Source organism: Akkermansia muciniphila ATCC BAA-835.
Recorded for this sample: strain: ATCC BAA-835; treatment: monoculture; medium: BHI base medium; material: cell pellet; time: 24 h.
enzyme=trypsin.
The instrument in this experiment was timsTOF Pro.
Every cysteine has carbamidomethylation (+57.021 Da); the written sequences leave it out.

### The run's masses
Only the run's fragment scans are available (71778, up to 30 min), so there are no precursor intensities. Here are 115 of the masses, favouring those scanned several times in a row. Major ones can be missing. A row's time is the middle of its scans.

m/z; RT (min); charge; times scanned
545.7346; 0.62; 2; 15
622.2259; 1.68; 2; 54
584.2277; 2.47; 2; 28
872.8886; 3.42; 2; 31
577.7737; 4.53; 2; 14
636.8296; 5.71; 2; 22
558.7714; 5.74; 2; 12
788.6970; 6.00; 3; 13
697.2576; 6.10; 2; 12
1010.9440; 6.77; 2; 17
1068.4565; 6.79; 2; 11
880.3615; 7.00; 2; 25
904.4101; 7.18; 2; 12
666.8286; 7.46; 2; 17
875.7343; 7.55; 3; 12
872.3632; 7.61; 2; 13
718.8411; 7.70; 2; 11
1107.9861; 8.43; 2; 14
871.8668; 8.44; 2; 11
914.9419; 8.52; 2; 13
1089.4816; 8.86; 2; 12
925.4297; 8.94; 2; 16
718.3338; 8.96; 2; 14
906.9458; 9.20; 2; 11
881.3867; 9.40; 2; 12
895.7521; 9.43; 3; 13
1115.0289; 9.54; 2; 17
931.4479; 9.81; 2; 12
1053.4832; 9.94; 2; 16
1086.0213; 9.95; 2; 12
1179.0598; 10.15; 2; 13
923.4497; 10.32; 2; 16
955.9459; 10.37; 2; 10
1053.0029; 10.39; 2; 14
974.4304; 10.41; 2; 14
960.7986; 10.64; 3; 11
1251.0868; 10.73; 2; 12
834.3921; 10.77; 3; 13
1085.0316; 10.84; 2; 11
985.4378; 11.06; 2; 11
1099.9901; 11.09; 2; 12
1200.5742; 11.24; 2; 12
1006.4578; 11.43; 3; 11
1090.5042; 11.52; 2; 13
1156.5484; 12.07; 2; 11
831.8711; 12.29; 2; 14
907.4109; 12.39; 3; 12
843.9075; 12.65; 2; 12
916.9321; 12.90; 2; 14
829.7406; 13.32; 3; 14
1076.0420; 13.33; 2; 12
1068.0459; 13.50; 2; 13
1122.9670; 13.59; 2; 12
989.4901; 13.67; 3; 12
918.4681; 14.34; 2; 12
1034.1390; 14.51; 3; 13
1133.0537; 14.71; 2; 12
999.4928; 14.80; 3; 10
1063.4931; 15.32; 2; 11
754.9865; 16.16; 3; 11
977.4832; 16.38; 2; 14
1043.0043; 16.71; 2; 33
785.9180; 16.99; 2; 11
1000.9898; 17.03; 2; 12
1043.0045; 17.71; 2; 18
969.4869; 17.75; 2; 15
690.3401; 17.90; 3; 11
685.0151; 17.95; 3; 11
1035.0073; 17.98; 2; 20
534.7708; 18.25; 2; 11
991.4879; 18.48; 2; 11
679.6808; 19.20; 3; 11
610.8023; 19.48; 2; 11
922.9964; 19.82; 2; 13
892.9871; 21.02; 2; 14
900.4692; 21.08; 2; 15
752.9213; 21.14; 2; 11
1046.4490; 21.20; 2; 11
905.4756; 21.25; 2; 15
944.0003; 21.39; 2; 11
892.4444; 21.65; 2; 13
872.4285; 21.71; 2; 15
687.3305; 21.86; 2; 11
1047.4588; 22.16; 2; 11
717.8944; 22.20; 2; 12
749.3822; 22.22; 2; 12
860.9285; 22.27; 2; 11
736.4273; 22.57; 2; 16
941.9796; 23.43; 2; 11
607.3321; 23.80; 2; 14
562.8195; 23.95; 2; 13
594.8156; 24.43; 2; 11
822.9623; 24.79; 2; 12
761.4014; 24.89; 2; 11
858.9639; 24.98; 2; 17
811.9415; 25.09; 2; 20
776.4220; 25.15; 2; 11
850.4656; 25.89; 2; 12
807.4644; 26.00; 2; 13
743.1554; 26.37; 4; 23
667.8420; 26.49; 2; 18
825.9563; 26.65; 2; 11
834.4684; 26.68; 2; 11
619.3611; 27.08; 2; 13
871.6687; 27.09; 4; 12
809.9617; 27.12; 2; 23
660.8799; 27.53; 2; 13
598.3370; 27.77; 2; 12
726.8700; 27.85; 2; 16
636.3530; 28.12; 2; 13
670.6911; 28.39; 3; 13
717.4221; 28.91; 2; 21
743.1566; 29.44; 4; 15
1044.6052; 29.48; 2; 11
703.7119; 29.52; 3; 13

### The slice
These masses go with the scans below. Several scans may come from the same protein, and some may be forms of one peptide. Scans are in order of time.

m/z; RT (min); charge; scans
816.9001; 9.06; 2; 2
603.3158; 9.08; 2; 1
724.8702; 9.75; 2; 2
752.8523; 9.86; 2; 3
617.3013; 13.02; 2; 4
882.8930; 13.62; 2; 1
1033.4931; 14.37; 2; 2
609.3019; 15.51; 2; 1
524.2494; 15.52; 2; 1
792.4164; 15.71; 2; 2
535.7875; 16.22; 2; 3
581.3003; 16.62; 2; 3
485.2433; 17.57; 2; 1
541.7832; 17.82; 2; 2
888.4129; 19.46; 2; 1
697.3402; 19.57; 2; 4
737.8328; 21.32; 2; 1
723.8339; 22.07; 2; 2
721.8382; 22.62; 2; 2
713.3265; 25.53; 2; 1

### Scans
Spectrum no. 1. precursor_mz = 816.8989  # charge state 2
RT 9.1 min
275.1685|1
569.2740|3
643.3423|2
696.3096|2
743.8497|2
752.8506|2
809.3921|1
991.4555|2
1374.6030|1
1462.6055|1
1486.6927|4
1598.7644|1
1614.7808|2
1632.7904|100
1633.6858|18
Marked peaks: 275.1685 y2, 569.2740 y4, 696.3096 y11^2+, 752.8506 y12^2+, 643.3423 b6, 1486.6927 b12, 743.8497 b12^2+, 1374.6030 y11-17, 1632.7904 prec
Likeliest peptide: KLQSADHFHYMQK
Confidence: 0.90
Also possible: none
Protein: Glycoside hydrolase family 57 (Amuc_1868, B2UN71)

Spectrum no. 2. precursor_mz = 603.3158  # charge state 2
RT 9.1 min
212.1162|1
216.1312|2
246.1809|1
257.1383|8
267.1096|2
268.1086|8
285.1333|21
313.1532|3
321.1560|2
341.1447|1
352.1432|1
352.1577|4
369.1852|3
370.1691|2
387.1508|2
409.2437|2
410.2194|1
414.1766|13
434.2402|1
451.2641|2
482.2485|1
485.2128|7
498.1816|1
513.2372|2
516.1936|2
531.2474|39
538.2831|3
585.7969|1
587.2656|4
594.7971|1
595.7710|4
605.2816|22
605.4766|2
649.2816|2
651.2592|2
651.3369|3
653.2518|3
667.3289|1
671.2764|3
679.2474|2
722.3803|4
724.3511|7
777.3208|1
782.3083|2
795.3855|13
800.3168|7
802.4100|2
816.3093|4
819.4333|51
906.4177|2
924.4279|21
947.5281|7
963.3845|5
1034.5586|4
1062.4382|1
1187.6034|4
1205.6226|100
Marked peaks: 451.2641 y3, 651.3369 y5, 722.3803 y6, 819.4333 y7, 410.2194 y7^2+, 947.5281 y8, 1034.5586 y9, 321.1560 y2-17, 434.2402 y3-17, 802.4100 y7-17, 369.1852 b4-18, 370.1691 b4-17, 594.7971 prec-17^2+, 1205.6226 prec
Likeliest peptide: GNSKPAAELYR
Confidence: 0.99
Also possible: none
Protein: oligopeptidase A (Amuc_2167, B2UPU6)

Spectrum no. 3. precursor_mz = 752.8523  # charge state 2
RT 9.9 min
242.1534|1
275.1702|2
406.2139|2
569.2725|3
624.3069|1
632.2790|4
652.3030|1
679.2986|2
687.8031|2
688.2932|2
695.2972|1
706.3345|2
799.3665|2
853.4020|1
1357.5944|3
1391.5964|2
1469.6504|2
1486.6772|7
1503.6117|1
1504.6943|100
Marked peaks: 275.1702 y2, 406.2139 y3, 569.2725 y4, 706.3345 y5, 853.4020 y6, 632.2790 y10^2+, 1391.5964 y11, 242.1534 b2, 652.3030 b6, 799.3665 b7, 687.8031 y11-17^2+, 624.3069 a6, 1504.6943 prec
Likeliest peptide: LQSADHFHYMQK
Confidence: 0.90
Also possible: none
Protein: Glycoside hydrolase family 57 (Amuc_1868, B2UN71)

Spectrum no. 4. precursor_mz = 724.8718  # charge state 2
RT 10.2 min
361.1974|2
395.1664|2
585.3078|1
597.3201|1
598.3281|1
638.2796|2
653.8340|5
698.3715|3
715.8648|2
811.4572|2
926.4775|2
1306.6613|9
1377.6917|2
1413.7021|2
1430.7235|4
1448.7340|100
Marked peaks: 361.1974 y2, 597.3201 y4, 698.3715 y5, 811.4572 y6, 926.4775 y7, 585.3078 y9^2+, 1306.6613 y10, 653.8340 y10^2+, 1377.6917 y11, 395.1664 b4, 638.2796 b6, 715.8648 prec-18^2+, 1448.7340 prec
Likeliest peptide: AAHDKDLTHVWR
Confidence: 0.99
Also possible: none
Protein: Glycoside hydrolase family 57 (Amuc_1868, B2UN71)

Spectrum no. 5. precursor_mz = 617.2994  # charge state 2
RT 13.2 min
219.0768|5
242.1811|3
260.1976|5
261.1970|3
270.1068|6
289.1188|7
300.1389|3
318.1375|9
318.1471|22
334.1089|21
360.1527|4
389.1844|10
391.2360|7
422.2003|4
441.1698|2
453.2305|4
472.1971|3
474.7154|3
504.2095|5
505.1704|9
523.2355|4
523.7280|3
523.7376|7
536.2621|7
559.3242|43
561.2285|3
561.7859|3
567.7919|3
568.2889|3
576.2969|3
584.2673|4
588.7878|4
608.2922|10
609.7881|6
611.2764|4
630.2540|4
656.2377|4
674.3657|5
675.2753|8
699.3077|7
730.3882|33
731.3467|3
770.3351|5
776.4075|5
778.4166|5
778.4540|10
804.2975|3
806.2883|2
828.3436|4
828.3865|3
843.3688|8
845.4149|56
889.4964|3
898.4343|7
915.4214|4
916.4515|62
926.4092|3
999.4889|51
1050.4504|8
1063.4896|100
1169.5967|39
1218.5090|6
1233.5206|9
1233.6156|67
Marked peaks: 260.1976 y2, 391.2360 y3, 559.3242 y5, 730.3882 y7, 845.4149 y8, 916.4515 y9, 1063.4896 y10, 588.7878 y11^2+, 318.1471 b3, 389.1844 b4, 504.2095 b5, 561.2285 b6, 675.2753 b7, 843.3688 b9, 828.3865 y8-17, 898.4343 y9-18, 999.4889 y10-64, 523.7376 y10-17^2+, 300.1389 b3-18, 611.2764 b7-64, 608.2922 prec-18^2+, 219.0768 internal-M[+15.9949]A
Likeliest peptide: GIM[+15.9949]ADGNPAMLK
Confidence: 0.99
Also possible: none
Protein: Glycoside hydrolase family 57 (Amuc_1868, B2UN71)

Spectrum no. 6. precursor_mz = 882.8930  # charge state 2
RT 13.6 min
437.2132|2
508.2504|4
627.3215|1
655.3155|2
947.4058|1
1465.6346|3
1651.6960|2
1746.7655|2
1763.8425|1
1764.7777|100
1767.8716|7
Marked peaks: 947.4058 y8, 1465.6346 y12, 1651.6960 y14, 437.2132 b4, 508.2504 b5, 655.3155 b6, 627.3215 a6, 1764.7777 prec
Likeliest peptide: IGEHAFYEDDDLNAR
Confidence: 0.90
Also possible: none
Protein: Glycoside hydrolase family 57 (Amuc_1868, B2UN71)

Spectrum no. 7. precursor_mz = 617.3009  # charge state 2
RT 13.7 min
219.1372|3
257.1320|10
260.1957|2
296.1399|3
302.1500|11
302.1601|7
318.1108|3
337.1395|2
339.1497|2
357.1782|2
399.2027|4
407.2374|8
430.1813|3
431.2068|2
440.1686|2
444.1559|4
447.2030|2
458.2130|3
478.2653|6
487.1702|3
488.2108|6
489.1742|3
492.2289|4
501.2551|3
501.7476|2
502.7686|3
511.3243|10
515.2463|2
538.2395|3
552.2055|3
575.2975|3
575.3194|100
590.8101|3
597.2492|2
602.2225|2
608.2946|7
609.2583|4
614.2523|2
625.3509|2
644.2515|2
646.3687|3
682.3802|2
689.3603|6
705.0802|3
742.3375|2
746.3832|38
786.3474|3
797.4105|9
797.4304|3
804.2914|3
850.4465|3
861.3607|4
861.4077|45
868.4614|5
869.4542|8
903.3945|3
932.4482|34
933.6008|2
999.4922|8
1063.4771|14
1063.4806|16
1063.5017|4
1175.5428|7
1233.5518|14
Marked peaks: 260.1957 y2, 478.2653 y4, 575.3194 y5, 689.3603 y6, 746.3832 y7, 861.4077 y8, 431.2068 y8^2+, 932.4482 y9, 1063.4806 y10, 302.1500 b3, 488.2108 b5, 511.3243 y5-64, 682.3802 y7-64, 797.4105 y8-64, 458.2130 y9-17^2+, 999.4922 y10-64, 608.2946 prec-18^2+, 318.1108 internal-MAD
Likeliest peptide: GIMADGNPAM[+15.9949]LK
Confidence: 0.99
Also possible: none
Protein: Glycoside hydrolase family 57 (Amuc_1868, B2UN71)

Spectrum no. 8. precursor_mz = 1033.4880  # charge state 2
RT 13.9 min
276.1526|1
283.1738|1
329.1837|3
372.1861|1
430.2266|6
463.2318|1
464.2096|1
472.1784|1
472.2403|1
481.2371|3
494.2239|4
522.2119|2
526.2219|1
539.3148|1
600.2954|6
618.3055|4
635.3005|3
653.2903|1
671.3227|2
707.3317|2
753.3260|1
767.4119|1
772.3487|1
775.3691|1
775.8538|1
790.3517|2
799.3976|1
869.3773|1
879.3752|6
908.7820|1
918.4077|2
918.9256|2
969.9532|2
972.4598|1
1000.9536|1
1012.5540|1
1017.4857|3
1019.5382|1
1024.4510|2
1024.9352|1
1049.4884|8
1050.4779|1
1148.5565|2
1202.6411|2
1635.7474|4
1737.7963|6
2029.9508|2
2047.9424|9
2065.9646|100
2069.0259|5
Marked peaks: -
Likeliest peptide: unassigned

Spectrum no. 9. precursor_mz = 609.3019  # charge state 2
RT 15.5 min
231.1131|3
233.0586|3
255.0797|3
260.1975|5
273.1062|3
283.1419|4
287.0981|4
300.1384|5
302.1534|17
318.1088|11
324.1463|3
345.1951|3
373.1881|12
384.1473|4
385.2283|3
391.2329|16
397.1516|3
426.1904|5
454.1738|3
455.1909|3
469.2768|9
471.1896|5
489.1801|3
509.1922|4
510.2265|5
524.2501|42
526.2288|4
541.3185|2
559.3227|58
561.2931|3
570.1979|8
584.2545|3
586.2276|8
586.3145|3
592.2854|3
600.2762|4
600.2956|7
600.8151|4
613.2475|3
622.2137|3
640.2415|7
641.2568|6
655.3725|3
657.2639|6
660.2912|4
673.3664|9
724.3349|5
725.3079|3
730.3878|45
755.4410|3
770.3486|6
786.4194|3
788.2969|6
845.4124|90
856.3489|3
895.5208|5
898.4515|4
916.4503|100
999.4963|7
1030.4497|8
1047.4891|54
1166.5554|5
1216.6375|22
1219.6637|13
Against scan 5, this peptide measures about 15.99 Da lighter. Shared peaks include that scan's y2, y3, y5, y7, y8 and y9. Moved by the same mass: that scan's b3 to 302.1534, b4 to 373.1881, y10 to 1047.4891.
Marked peaks: 260.1975 y2, 391.2329 y3, 559.3227 y5, 673.3664 y6, 730.3878 y7, 845.4124 y8, 916.4503 y9, 1047.4891 y10, 524.2501 y10^2+, 302.1534 b3, 373.1881 b4, 345.1951 a4, 600.2956 prec-18^2+, 287.0981 internal-DGN, 300.1384 internal-PAM, 318.1088 internal-MAD, 384.1473 internal-DGNP
Likeliest peptide: GIMADGNPAMLK
Confidence: 0.99
Also possible: none
Protein: Glycoside hydrolase family 57 (Amuc_1868, B2UN71)

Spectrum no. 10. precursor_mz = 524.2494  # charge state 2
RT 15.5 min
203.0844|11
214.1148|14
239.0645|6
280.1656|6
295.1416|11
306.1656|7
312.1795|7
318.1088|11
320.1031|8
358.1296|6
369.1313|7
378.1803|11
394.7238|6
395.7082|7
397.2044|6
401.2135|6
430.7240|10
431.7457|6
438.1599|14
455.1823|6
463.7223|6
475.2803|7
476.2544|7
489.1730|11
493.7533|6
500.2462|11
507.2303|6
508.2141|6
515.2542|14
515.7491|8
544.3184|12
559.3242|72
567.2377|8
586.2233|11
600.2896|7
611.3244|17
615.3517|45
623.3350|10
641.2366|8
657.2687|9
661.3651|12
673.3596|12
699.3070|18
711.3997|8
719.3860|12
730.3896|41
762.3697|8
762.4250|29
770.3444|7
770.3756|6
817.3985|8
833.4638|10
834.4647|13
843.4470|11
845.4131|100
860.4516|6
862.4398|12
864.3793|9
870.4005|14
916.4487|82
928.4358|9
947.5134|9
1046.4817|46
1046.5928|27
Against scan 9, the neutral mass is about 170.11 Da lighter. The peaks in common include that scan's y5, y6, y7, y8 and y9. Shifted by that mass: scan 9's b4 to 203.0844 (b2 here).
Marked peaks: 559.3242 y5, 280.1656 y5^2+, 673.3596 y6, 730.3896 y7, 845.4131 y8, 916.4487 y9, 203.0844 b2, 318.1088 b3, 489.1730 b5, 586.2233 b6, 657.2687 b7, 515.2542 prec-18^2+
Likeliest peptide: MADGNPAMLK
Confidence: 0.99
Also possible: none
Protein: Glycoside hydrolase family 57 (Amuc_1868, B2UN71)

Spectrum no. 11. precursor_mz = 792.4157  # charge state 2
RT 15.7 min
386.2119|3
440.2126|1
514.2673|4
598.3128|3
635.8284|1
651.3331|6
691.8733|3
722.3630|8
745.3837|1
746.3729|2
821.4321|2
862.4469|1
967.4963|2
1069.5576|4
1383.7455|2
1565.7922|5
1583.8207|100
Marked peaks: 386.2119 y3, 514.2673 y4, 651.3331 y5, 722.3630 y6, 821.4321 y7, 1069.5576 y9, 691.8733 y12^2+, 862.4469 b8, 598.3128 b6-18, 745.3837 b7-18, 746.3729 b7-17, 1583.8207 prec
Likeliest peptide: SNISLTFVAHQPNR
Confidence: 0.99
Also possible: none
Protein: Glycoside hydrolase family 57 (Amuc_1868, B2UN71)

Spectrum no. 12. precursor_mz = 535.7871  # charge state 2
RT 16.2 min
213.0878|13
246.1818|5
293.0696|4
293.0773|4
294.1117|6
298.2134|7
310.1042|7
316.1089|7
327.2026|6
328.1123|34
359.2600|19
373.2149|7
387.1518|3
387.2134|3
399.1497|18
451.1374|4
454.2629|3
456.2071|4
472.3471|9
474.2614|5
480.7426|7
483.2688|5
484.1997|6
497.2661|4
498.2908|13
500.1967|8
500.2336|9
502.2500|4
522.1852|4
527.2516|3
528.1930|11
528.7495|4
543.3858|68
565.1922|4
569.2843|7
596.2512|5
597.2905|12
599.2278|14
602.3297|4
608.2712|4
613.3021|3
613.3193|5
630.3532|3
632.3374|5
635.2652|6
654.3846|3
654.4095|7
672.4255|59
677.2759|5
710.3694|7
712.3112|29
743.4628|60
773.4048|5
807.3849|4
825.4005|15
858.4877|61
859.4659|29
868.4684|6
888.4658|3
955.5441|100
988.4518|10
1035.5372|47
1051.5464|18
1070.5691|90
Marked peaks: 246.1818 y2, 359.2600 y3, 472.3471 y4, 543.3858 y5, 672.4255 y6, 743.4628 y7, 858.4877 y8, 955.5441 y9, 213.0878 b2, 328.1123 b3, 399.1497 b4, 528.1930 b5, 599.2278 b6, 712.3112 b7, 825.4005 b8, 654.4095 y6-18, 310.1042 b3-18, 807.3849 b8-18, 500.1967 a5, 1070.5691 prec, 298.2134 internal-ALL, 387.1518 internal-DAEA, 484.1997 internal-PDAEA
Likeliest peptide: DPDAEALLVK
Confidence: 0.99
Also possible: none
Protein: oligopeptidase A (Amuc_2167, B2UPU6)

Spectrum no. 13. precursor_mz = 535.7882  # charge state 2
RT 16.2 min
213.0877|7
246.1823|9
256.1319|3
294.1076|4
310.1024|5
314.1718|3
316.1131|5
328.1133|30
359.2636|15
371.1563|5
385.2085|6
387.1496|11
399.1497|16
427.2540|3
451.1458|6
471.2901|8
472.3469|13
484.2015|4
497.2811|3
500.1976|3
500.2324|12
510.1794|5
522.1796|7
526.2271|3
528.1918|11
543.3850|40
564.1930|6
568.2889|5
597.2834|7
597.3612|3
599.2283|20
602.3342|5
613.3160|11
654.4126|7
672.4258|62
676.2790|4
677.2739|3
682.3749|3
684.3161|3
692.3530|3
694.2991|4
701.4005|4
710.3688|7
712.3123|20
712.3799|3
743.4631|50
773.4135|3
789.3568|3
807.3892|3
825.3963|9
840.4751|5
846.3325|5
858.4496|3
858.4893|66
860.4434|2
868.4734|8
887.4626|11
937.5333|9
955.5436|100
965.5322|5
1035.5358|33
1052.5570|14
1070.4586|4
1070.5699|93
Same precursor as scan 12 and at about the same time. The peaks in common include that scan's y2, y3, y4, y5, y6, y7, y8 and y9.
Marked peaks: 246.1823 y2, 359.2636 y3, 472.3469 y4, 543.3850 y5, 672.4258 y6, 743.4631 y7, 858.4893 y8, 955.5436 y9, 213.0877 b2, 328.1133 b3, 399.1497 b4, 528.1918 b5, 599.2283 b6, 712.3123 b7, 825.3963 b8, 654.4126 y6-18, 840.4751 y8-18, 937.5333 y9-18, 310.1024 b3-18, 510.1794 b5-18, 694.2991 b7-18, 807.3892 b8-18, 371.1563 a4, 500.1976 a5, 684.3161 a7, 1070.5699 prec, 314.1718 internal-EAL, 316.1131 internal-DAE, 385.2085 internal-AEAL, 387.1496 internal-DAEA, 427.2540 internal-EALL, 484.2015 internal-PDAEA, 597.2834 internal-PDAEAL
Likeliest peptide: DPDAEALLVK
Confidence: 0.99
Also possible: none
Protein: oligopeptidase A (Amuc_2167, B2UPU6)
Another precursor seems to contribute: AIGEVMPNLK (2+, m/z 536.30): 471.2901 y4, 602.3342 y5, 701.4005 y6, 887.4626 y8

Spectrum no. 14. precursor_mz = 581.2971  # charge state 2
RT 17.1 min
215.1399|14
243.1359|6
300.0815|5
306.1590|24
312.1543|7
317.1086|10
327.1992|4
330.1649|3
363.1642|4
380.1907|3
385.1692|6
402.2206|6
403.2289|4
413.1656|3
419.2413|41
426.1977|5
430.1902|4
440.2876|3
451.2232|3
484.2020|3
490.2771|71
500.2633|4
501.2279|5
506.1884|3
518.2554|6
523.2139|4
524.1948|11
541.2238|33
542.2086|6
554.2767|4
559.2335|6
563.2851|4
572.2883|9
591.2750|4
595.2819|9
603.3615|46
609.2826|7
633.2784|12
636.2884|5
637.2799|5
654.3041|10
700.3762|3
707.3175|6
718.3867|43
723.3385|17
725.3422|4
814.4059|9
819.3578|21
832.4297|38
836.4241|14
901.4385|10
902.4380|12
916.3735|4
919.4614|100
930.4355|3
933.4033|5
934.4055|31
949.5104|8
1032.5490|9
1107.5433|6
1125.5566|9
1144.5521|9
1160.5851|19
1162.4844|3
Marked peaks: 306.1590 y2, 419.2413 y3, 490.2771 y4, 603.3615 y5, 718.3867 y6, 832.4297 y7, 919.4614 y8, 1032.5490 y9, 243.1359 b2, 330.1649 b3, 559.2335 b5, 402.2206 y3-17, 700.3762 y6-18, 902.4380 y8-17, 451.2232 y8-18^2+, 312.1543 b3-18, 426.1977 b4-18, 541.2238 b5-18, 542.2086 b5-17, 654.3041 b6-18, 725.3422 b7-18, 215.1399 a2, 572.2883 prec-18^2+, 317.1086 internal-SND, 430.1902 internal-LSND
Likeliest peptide: ELSNDLAIMR
Confidence: 0.99
Also possible: none
Protein: Glycoside hydrolase family 57 (Amuc_1868, B2UN71)
Another precursor seems to contribute: LINWDDVER (2+, m/z 580.29): 403.2289 y3, 518.2554 y4, 633.2784 y5, 819.3578 y6, 933.4033 y7

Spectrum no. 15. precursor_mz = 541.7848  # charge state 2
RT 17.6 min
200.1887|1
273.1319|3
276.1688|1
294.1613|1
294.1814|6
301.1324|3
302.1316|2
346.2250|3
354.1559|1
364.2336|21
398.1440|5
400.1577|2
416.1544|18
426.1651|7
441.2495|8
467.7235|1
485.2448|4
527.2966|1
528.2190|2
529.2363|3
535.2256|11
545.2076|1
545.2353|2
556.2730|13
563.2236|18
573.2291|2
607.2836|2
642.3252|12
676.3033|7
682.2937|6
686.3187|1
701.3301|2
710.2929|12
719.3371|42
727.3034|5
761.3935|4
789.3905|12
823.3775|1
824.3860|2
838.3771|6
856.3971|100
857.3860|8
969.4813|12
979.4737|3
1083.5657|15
Marked peaks: 294.1814 y2, 441.2495 y3, 556.2730 y4, 719.3371 y5, 856.3971 y6, 969.4813 y7, 485.2448 y7^2+, 364.2336 b3, 527.2966 b4, 642.3252 b5, 789.3905 b6, 276.1688 y2-18, 701.3301 y5-18, 346.2250 b3-18, 761.3935 a6, 416.1544 internal-HYD, 426.1651 internal-YDF, 529.2363 internal-IHYD, 563.2236 internal-HYDF, 573.2291 internal-YDFF
Likeliest peptide: LIHYDFFK
Confidence: 0.99
Also possible: none
Protein: Glycoside hydrolase family 57 (Amuc_1868, B2UN71)

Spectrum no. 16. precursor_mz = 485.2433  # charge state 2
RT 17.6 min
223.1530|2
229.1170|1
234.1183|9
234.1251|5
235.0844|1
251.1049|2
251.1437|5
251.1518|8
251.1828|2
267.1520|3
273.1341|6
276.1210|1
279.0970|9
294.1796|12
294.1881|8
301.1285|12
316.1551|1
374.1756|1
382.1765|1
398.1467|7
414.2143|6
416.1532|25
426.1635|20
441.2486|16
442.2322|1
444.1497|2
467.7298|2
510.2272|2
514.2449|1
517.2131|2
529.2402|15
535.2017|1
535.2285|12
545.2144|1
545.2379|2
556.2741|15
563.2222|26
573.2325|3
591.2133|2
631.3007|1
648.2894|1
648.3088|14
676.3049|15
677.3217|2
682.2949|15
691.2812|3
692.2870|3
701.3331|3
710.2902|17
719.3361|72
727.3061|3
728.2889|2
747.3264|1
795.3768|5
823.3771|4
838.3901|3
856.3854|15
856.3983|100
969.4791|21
Against scan 15, this peptide measures about 113.08 Da lighter. The peaks in common include scan 15's y2, y3, y4, y5 and y6. Moved by the same mass: that scan's b3 to 251.1518 (b2 here), b4 to 414.2143 (b3 here), b5 to 529.2402 (b4 here), b6 to 676.3049 (b5 here).
Marked peaks: 294.1796 y2, 441.2486 y3, 556.2741 y4, 719.3361 y5, 856.3983 y6, 251.1518 b2, 414.2143 b3, 529.2402 b4, 676.3049 b5, 823.3771 b6, 701.3331 y5-18, 838.3901 y6-18, 223.1530 a2, 648.3088 a5, 795.3768 a6, 969.4791 prec, 273.1341 internal-HY-28, 279.0970 internal-YD, 301.1285 internal-HY, 416.1532 internal-HYD, 426.1635 internal-YDF, 563.2222 internal-HYDF, 573.2325 internal-YDFF
Likeliest peptide: IHYDFFK
Confidence: 0.99
Also possible: none
Protein: Glycoside hydrolase family 57 (Amuc_1868, B2UN71)

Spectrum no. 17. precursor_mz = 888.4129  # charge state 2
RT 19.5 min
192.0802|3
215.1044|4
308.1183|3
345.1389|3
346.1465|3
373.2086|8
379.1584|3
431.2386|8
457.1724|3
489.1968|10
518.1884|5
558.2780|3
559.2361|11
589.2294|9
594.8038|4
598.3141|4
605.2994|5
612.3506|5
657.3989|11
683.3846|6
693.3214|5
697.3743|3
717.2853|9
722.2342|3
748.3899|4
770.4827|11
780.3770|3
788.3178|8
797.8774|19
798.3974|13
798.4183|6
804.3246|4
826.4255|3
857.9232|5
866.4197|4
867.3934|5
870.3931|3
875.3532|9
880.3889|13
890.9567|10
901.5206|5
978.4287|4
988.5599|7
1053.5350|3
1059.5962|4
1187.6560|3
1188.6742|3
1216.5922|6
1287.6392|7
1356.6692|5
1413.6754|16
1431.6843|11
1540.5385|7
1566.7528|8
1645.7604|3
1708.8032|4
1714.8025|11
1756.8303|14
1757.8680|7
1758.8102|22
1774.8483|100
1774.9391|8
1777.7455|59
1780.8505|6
Marked peaks: 345.1389 y2, 489.1968 y4, 978.4287 y9, 612.3506 b5, 683.3846 b6, 798.4183 b7, 1053.5350 b10, 1216.5922 b11, 1287.6392 b12, 1431.6843 b14, 797.8774 b15^2+, 1356.6692 b13-18, 1413.6754 b14-18
Likeliest peptide: LTHIFADPTGYASGYY
Confidence: 0.99
Also possible: none
Protein: oligopeptidase A (Amuc_2167, B2UPU6)

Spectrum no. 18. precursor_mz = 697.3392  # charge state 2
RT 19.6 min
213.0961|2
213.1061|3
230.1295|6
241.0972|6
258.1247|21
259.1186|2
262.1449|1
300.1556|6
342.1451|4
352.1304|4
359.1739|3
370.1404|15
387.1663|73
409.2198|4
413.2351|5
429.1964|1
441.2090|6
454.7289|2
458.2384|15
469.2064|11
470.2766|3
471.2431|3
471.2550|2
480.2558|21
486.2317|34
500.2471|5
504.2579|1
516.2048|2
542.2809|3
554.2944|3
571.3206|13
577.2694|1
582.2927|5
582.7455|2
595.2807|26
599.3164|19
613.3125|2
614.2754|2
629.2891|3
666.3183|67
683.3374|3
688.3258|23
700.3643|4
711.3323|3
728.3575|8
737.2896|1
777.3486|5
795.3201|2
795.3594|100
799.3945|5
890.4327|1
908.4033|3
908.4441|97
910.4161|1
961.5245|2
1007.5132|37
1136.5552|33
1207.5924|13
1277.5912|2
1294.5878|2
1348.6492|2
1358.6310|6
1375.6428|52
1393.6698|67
Marked peaks: 409.2198 y3, 480.2558 y4, 595.2807 y5, 666.3183 y6, 795.3594 y7, 908.4441 y8, 454.7289 y8^2+, 1007.5132 y9, 504.2579 y9^2+, 1136.5552 y10, 1207.5924 y11, 258.1247 b2, 387.1663 b3, 486.2317 b4, 599.3164 b5, 728.3575 b6, 799.3945 b7, 577.2694 y5-18, 777.3486 y7-18, 890.4327 y8-18, 230.1295 a2, 359.1739 a3, 458.2384 a4, 571.3206 a5, 700.3643 a6, 688.3258 prec-18^2+, 1393.6698 prec, 300.1556 internal-AEV, 413.2351 internal-AEVL, 429.1964 internal-LEAD, 471.2431 internal-EVLE
Likeliest peptide: WAEVLEADAFSR
Confidence: 0.99
Also possible: none
Protein: oligopeptidase A (Amuc_2167, B2UPU6)

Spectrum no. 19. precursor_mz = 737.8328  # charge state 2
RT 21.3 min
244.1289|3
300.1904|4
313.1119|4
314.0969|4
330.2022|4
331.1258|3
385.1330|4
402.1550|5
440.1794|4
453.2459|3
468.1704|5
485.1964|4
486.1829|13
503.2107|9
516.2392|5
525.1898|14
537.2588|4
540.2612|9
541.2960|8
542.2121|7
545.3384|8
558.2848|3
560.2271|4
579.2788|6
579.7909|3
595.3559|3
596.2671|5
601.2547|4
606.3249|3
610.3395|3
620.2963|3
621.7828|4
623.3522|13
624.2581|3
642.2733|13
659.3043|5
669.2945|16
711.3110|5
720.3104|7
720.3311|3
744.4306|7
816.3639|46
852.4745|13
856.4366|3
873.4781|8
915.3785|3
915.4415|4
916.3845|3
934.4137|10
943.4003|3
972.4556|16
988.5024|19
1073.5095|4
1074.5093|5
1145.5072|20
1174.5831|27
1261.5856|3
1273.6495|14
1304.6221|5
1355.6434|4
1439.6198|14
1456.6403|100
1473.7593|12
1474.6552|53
Marked peaks: 540.2612 y3, 669.2945 y4, 816.3639 y5, 915.4415 y6, 972.4556 y7, 1073.5095 y8, 537.2588 y8^2+, 331.1258 b3, 402.1550 b4, 503.2107 b5, 560.2271 b6, 659.3043 b7, 621.7828 y10-17^2+, 313.1119 b3-18, 314.0969 b3-17, 385.1330 b4-17, 485.1964 b5-18, 486.1829 b5-17, 542.2121 b6-18, 642.2733 b7-17, 1474.6552 prec, 1074.5093 y8 isotope
Likeliest peptide: QSDATGVFEFW[+31.9898]R
Confidence: 0.85
Also possible: none
Protein: Glycoside hydrolase family 57 (Amuc_1868, B2UN71)

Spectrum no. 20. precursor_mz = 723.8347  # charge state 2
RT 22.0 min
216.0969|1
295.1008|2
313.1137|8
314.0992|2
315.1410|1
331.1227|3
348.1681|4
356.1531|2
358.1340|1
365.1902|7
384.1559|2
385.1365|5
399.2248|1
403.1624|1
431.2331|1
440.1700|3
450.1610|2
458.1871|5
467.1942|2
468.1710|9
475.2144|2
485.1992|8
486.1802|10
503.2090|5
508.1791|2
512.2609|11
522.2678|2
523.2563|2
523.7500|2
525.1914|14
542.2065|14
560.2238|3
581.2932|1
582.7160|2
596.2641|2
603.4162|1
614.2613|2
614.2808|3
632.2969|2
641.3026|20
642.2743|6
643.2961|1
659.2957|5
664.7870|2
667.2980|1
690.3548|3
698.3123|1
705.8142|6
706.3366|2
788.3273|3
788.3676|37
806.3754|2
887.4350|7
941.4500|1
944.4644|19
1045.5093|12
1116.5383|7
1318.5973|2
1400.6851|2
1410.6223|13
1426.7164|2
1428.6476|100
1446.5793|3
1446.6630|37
Compared with scan 19, the neutral mass is about 28.00 Da lighter. Shared peaks include that scan's b3, b5, b6 and b7. Moved by the same mass: scan 19's y3 to 512.2609, y4 to 641.3026, y5 to 788.3676, y6 to 887.4350, y7 to 944.4644.
Marked peaks: 365.1902 y2, 512.2609 y3, 641.3026 y4, 788.3676 y5, 887.4350 y6, 944.4644 y7, 1045.5093 y8, 523.2563 y8^2+, 1116.5383 y9, 1318.5973 y11, 216.0969 b2, 331.1227 b3, 503.2090 b5, 560.2238 b6, 659.2957 b7, 806.3754 b8, 348.1681 y2-17, 313.1137 b3-18, 314.0992 b3-17, 384.1559 b4-18, 385.1365 b4-17, 485.1992 b5-18, 486.1802 b5-17, 642.2743 b7-17, 475.2144 a5, 1446.6630 prec, 614.2613 internal-FEFW[+3.9949]
Likeliest peptide: QSDATGVFEFW[+3.9949]R
Confidence: 0.90
Also possible: none
Protein: Glycoside hydrolase family 57 (Amuc_1868, B2UN71)

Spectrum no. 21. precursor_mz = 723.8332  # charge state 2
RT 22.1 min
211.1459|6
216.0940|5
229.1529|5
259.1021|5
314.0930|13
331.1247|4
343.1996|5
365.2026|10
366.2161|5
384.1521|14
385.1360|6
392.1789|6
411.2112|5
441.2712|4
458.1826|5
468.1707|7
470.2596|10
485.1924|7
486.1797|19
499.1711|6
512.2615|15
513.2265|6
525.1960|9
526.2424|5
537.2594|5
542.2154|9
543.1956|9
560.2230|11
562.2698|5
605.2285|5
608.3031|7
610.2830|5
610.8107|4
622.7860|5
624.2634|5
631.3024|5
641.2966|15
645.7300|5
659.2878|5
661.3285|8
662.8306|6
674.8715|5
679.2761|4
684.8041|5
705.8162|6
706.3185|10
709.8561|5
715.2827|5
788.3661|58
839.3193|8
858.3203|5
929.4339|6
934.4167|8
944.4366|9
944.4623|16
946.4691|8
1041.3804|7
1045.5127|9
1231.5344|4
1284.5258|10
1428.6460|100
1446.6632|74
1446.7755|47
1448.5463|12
The same precursor as scan 20 and at about the same time. Recurring here: scan 20's b3, b6, b7, y3, y4, y5, y7 and y8.
Marked peaks: 512.2615 y3, 641.2966 y4, 788.3661 y5, 944.4623 y7, 1045.5127 y8, 216.0940 b2, 331.1247 b3, 560.2230 b6, 659.2878 b7, 624.2634 y4-17, 314.0930 b3-17, 384.1521 b4-18, 385.1360 b4-17, 485.1924 b5-18, 486.1797 b5-17, 542.2154 b6-18, 543.1956 b6-17, 631.3024 a7
Likeliest peptide: QSDATGVFEFW[+3.9949]R
Confidence: 0.85
Also possible: none
Protein: Glycoside hydrolase family 57 (Amuc_1868, B2UN71)

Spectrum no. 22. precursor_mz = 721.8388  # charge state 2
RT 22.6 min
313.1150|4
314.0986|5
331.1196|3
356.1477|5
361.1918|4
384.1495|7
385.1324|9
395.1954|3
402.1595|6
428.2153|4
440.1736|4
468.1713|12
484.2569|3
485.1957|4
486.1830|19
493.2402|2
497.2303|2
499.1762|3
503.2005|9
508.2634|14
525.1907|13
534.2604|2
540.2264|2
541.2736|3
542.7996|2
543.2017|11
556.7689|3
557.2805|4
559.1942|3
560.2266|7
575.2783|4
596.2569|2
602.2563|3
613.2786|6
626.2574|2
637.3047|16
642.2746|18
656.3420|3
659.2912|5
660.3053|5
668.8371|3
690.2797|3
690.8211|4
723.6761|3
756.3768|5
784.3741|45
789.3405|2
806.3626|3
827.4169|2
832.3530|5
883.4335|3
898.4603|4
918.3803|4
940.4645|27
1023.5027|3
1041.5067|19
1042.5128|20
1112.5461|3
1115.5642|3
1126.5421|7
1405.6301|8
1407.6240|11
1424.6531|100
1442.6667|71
Relative to scan 21, the neutral mass is about 3.99 Da lighter. The peaks in common include that scan's b3, b6 and b7. Shifted by that mass: that scan's y3 to 508.2634, y4 to 637.3047, y5 to 784.3741, y7 to 940.4645, y8 to 1041.5067.
Marked peaks: 361.1918 y2, 508.2634 y3, 637.3047 y4, 784.3741 y5, 883.4335 y6, 940.4645 y7, 1041.5067 y8, 1112.5461 y9, 556.7689 y9^2+, 331.1196 b3, 402.1595 b4, 503.2005 b5, 560.2266 b6, 659.2912 b7, 806.3626 b8, 1023.5027 y8-18, 313.1150 b3-18, 314.0986 b3-17, 384.1495 b4-18, 385.1324 b4-17, 485.1957 b5-18, 486.1830 b5-17, 543.2017 b6-17, 642.2746 b7-17, 789.3405 b8-17, 918.3803 b9-17, 1442.6667 prec, 1042.5128 y8 isotope
Likeliest peptide: QSDATGVFEFWR
Confidence: 0.99
Also possible: none
Protein: Glycoside hydrolase family 57 (Amuc_1868, B2UN71)

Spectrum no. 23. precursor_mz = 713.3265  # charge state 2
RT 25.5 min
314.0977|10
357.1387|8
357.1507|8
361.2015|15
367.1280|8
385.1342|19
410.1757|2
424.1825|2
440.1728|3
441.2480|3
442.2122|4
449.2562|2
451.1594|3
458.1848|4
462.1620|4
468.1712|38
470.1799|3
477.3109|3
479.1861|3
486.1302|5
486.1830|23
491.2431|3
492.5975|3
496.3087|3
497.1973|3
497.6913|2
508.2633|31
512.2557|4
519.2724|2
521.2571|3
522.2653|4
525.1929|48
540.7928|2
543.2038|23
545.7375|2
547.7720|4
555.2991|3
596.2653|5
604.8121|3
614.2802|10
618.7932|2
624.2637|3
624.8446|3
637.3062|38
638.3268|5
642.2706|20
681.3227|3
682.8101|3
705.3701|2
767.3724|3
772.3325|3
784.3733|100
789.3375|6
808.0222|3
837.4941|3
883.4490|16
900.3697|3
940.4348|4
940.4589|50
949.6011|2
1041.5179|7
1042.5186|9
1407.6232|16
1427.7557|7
Compared with scan 22, the neutral mass is about 17.02 Da lighter. Recurring here: scan 22's y2, y3, y4, y5, y6, y7 and y8. Shifted by that mass: that scan's b3 to 314.0977, b4 to 385.1342, b5 to 486.1830, b6 to 543.2038, b7 to 642.2706.
Marked peaks: 361.2015 y2, 508.2633 y3, 637.3062 y4, 784.3733 y5, 883.4490 y6, 940.4589 y7, 1041.5179 y8, 521.2571 y8^2+, 314.0977 b3, 385.1342 b4, 486.1830 b5, 543.2038 b6, 642.2706 b7, 789.3375 b8, 491.2431 y3-17, 512.2557 y8-18^2+, 547.7720 y9-18^2+, 367.1280 b4-18, 468.1712 b5-18, 525.1929 b6-18, 624.2637 b7-18, 900.3697 b9-18, 357.1387 a4, 458.1848 a5, 614.2802 a7, 424.1825 internal-FEF, 1042.5186 y8 isotope
Likeliest peptide: [-17.0265]-QSDATGVFEFWR
Confidence: 0.99
Also possible: none
Protein: Glycoside hydrolase family 57 (Amuc_1868, B2UN71)

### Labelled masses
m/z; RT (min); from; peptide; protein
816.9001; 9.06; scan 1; KLQSADHFHYMQK; Glycoside hydrolase family 57 (B2UN71)
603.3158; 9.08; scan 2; GNSKPAAELYR; oligopeptidase A (B2UPU6)
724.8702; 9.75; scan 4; AAHDKDLTHVWR; Glycoside hydrolase family 57 (B2UN71)
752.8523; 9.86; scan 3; LQSADHFHYMQK; Glycoside hydrolase family 57 (B2UN71)
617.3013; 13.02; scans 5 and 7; GIM[+15.9949]ADGNPAMLK; Glycoside hydrolase family 57 (B2UN71)
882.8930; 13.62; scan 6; IGEHAFYEDDDLNAR; Glycoside hydrolase family 57 (B2UN71)
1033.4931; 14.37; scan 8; no label; -
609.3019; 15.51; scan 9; GIMADGNPAMLK; Glycoside hydrolase family 57 (B2UN71)
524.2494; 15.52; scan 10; MADGNPAMLK; Glycoside hydrolase family 57 (B2UN71)
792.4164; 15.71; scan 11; SNISLTFVAHQPNR; Glycoside hydrolase family 57 (B2UN71)
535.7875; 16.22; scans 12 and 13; DPDAEALLVK; oligopeptidase A (B2UPU6)
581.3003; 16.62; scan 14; ELSNDLAIMR; Glycoside hydrolase family 57 (B2UN71)
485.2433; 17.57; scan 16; IHYDFFK; Glycoside hydrolase family 57 (B2UN71)
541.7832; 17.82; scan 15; LIHYDFFK; Glycoside hydrolase family 57 (B2UN71)
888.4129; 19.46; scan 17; LTHIFADPTGYASGYY; oligopeptidase A (B2UPU6)
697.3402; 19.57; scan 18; WAEVLEADAFSR; oligopeptidase A (B2UPU6)
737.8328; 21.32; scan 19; QSDATGVFEFW[+31.9898]R; Glycoside hydrolase family 57 (B2UN71)
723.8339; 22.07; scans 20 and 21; QSDATGVFEFW[+3.9949]R; Glycoside hydrolase family 57 (B2UN71)
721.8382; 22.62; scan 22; QSDATGVFEFWR; Glycoside hydrolase family 57 (B2UN71)
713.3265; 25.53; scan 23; [-17.0265]-QSDATGVFEFWR; Glycoside hydrolase family 57 (B2UN71)

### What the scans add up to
- Scans 1, 3, 4, 5, 6, 7, 9, 10, 11, 14, 15, 16, 19, 20, 21, 22 and 23: 11 peptides of Glycoside hydrolase family 57 (Amuc_1868, B2UN71). These scans cover residues 2-38, 164-175, 199-208, 248-259 and 327-351 of its 395 residues.
- Scans 2, 12, 13, 17 and 18: 4 peptides of oligopeptidase A (Amuc_2167, B2UPU6). These scans cover residues 618-633, 637-648, 671-681 and 687-696 of its 700 residues.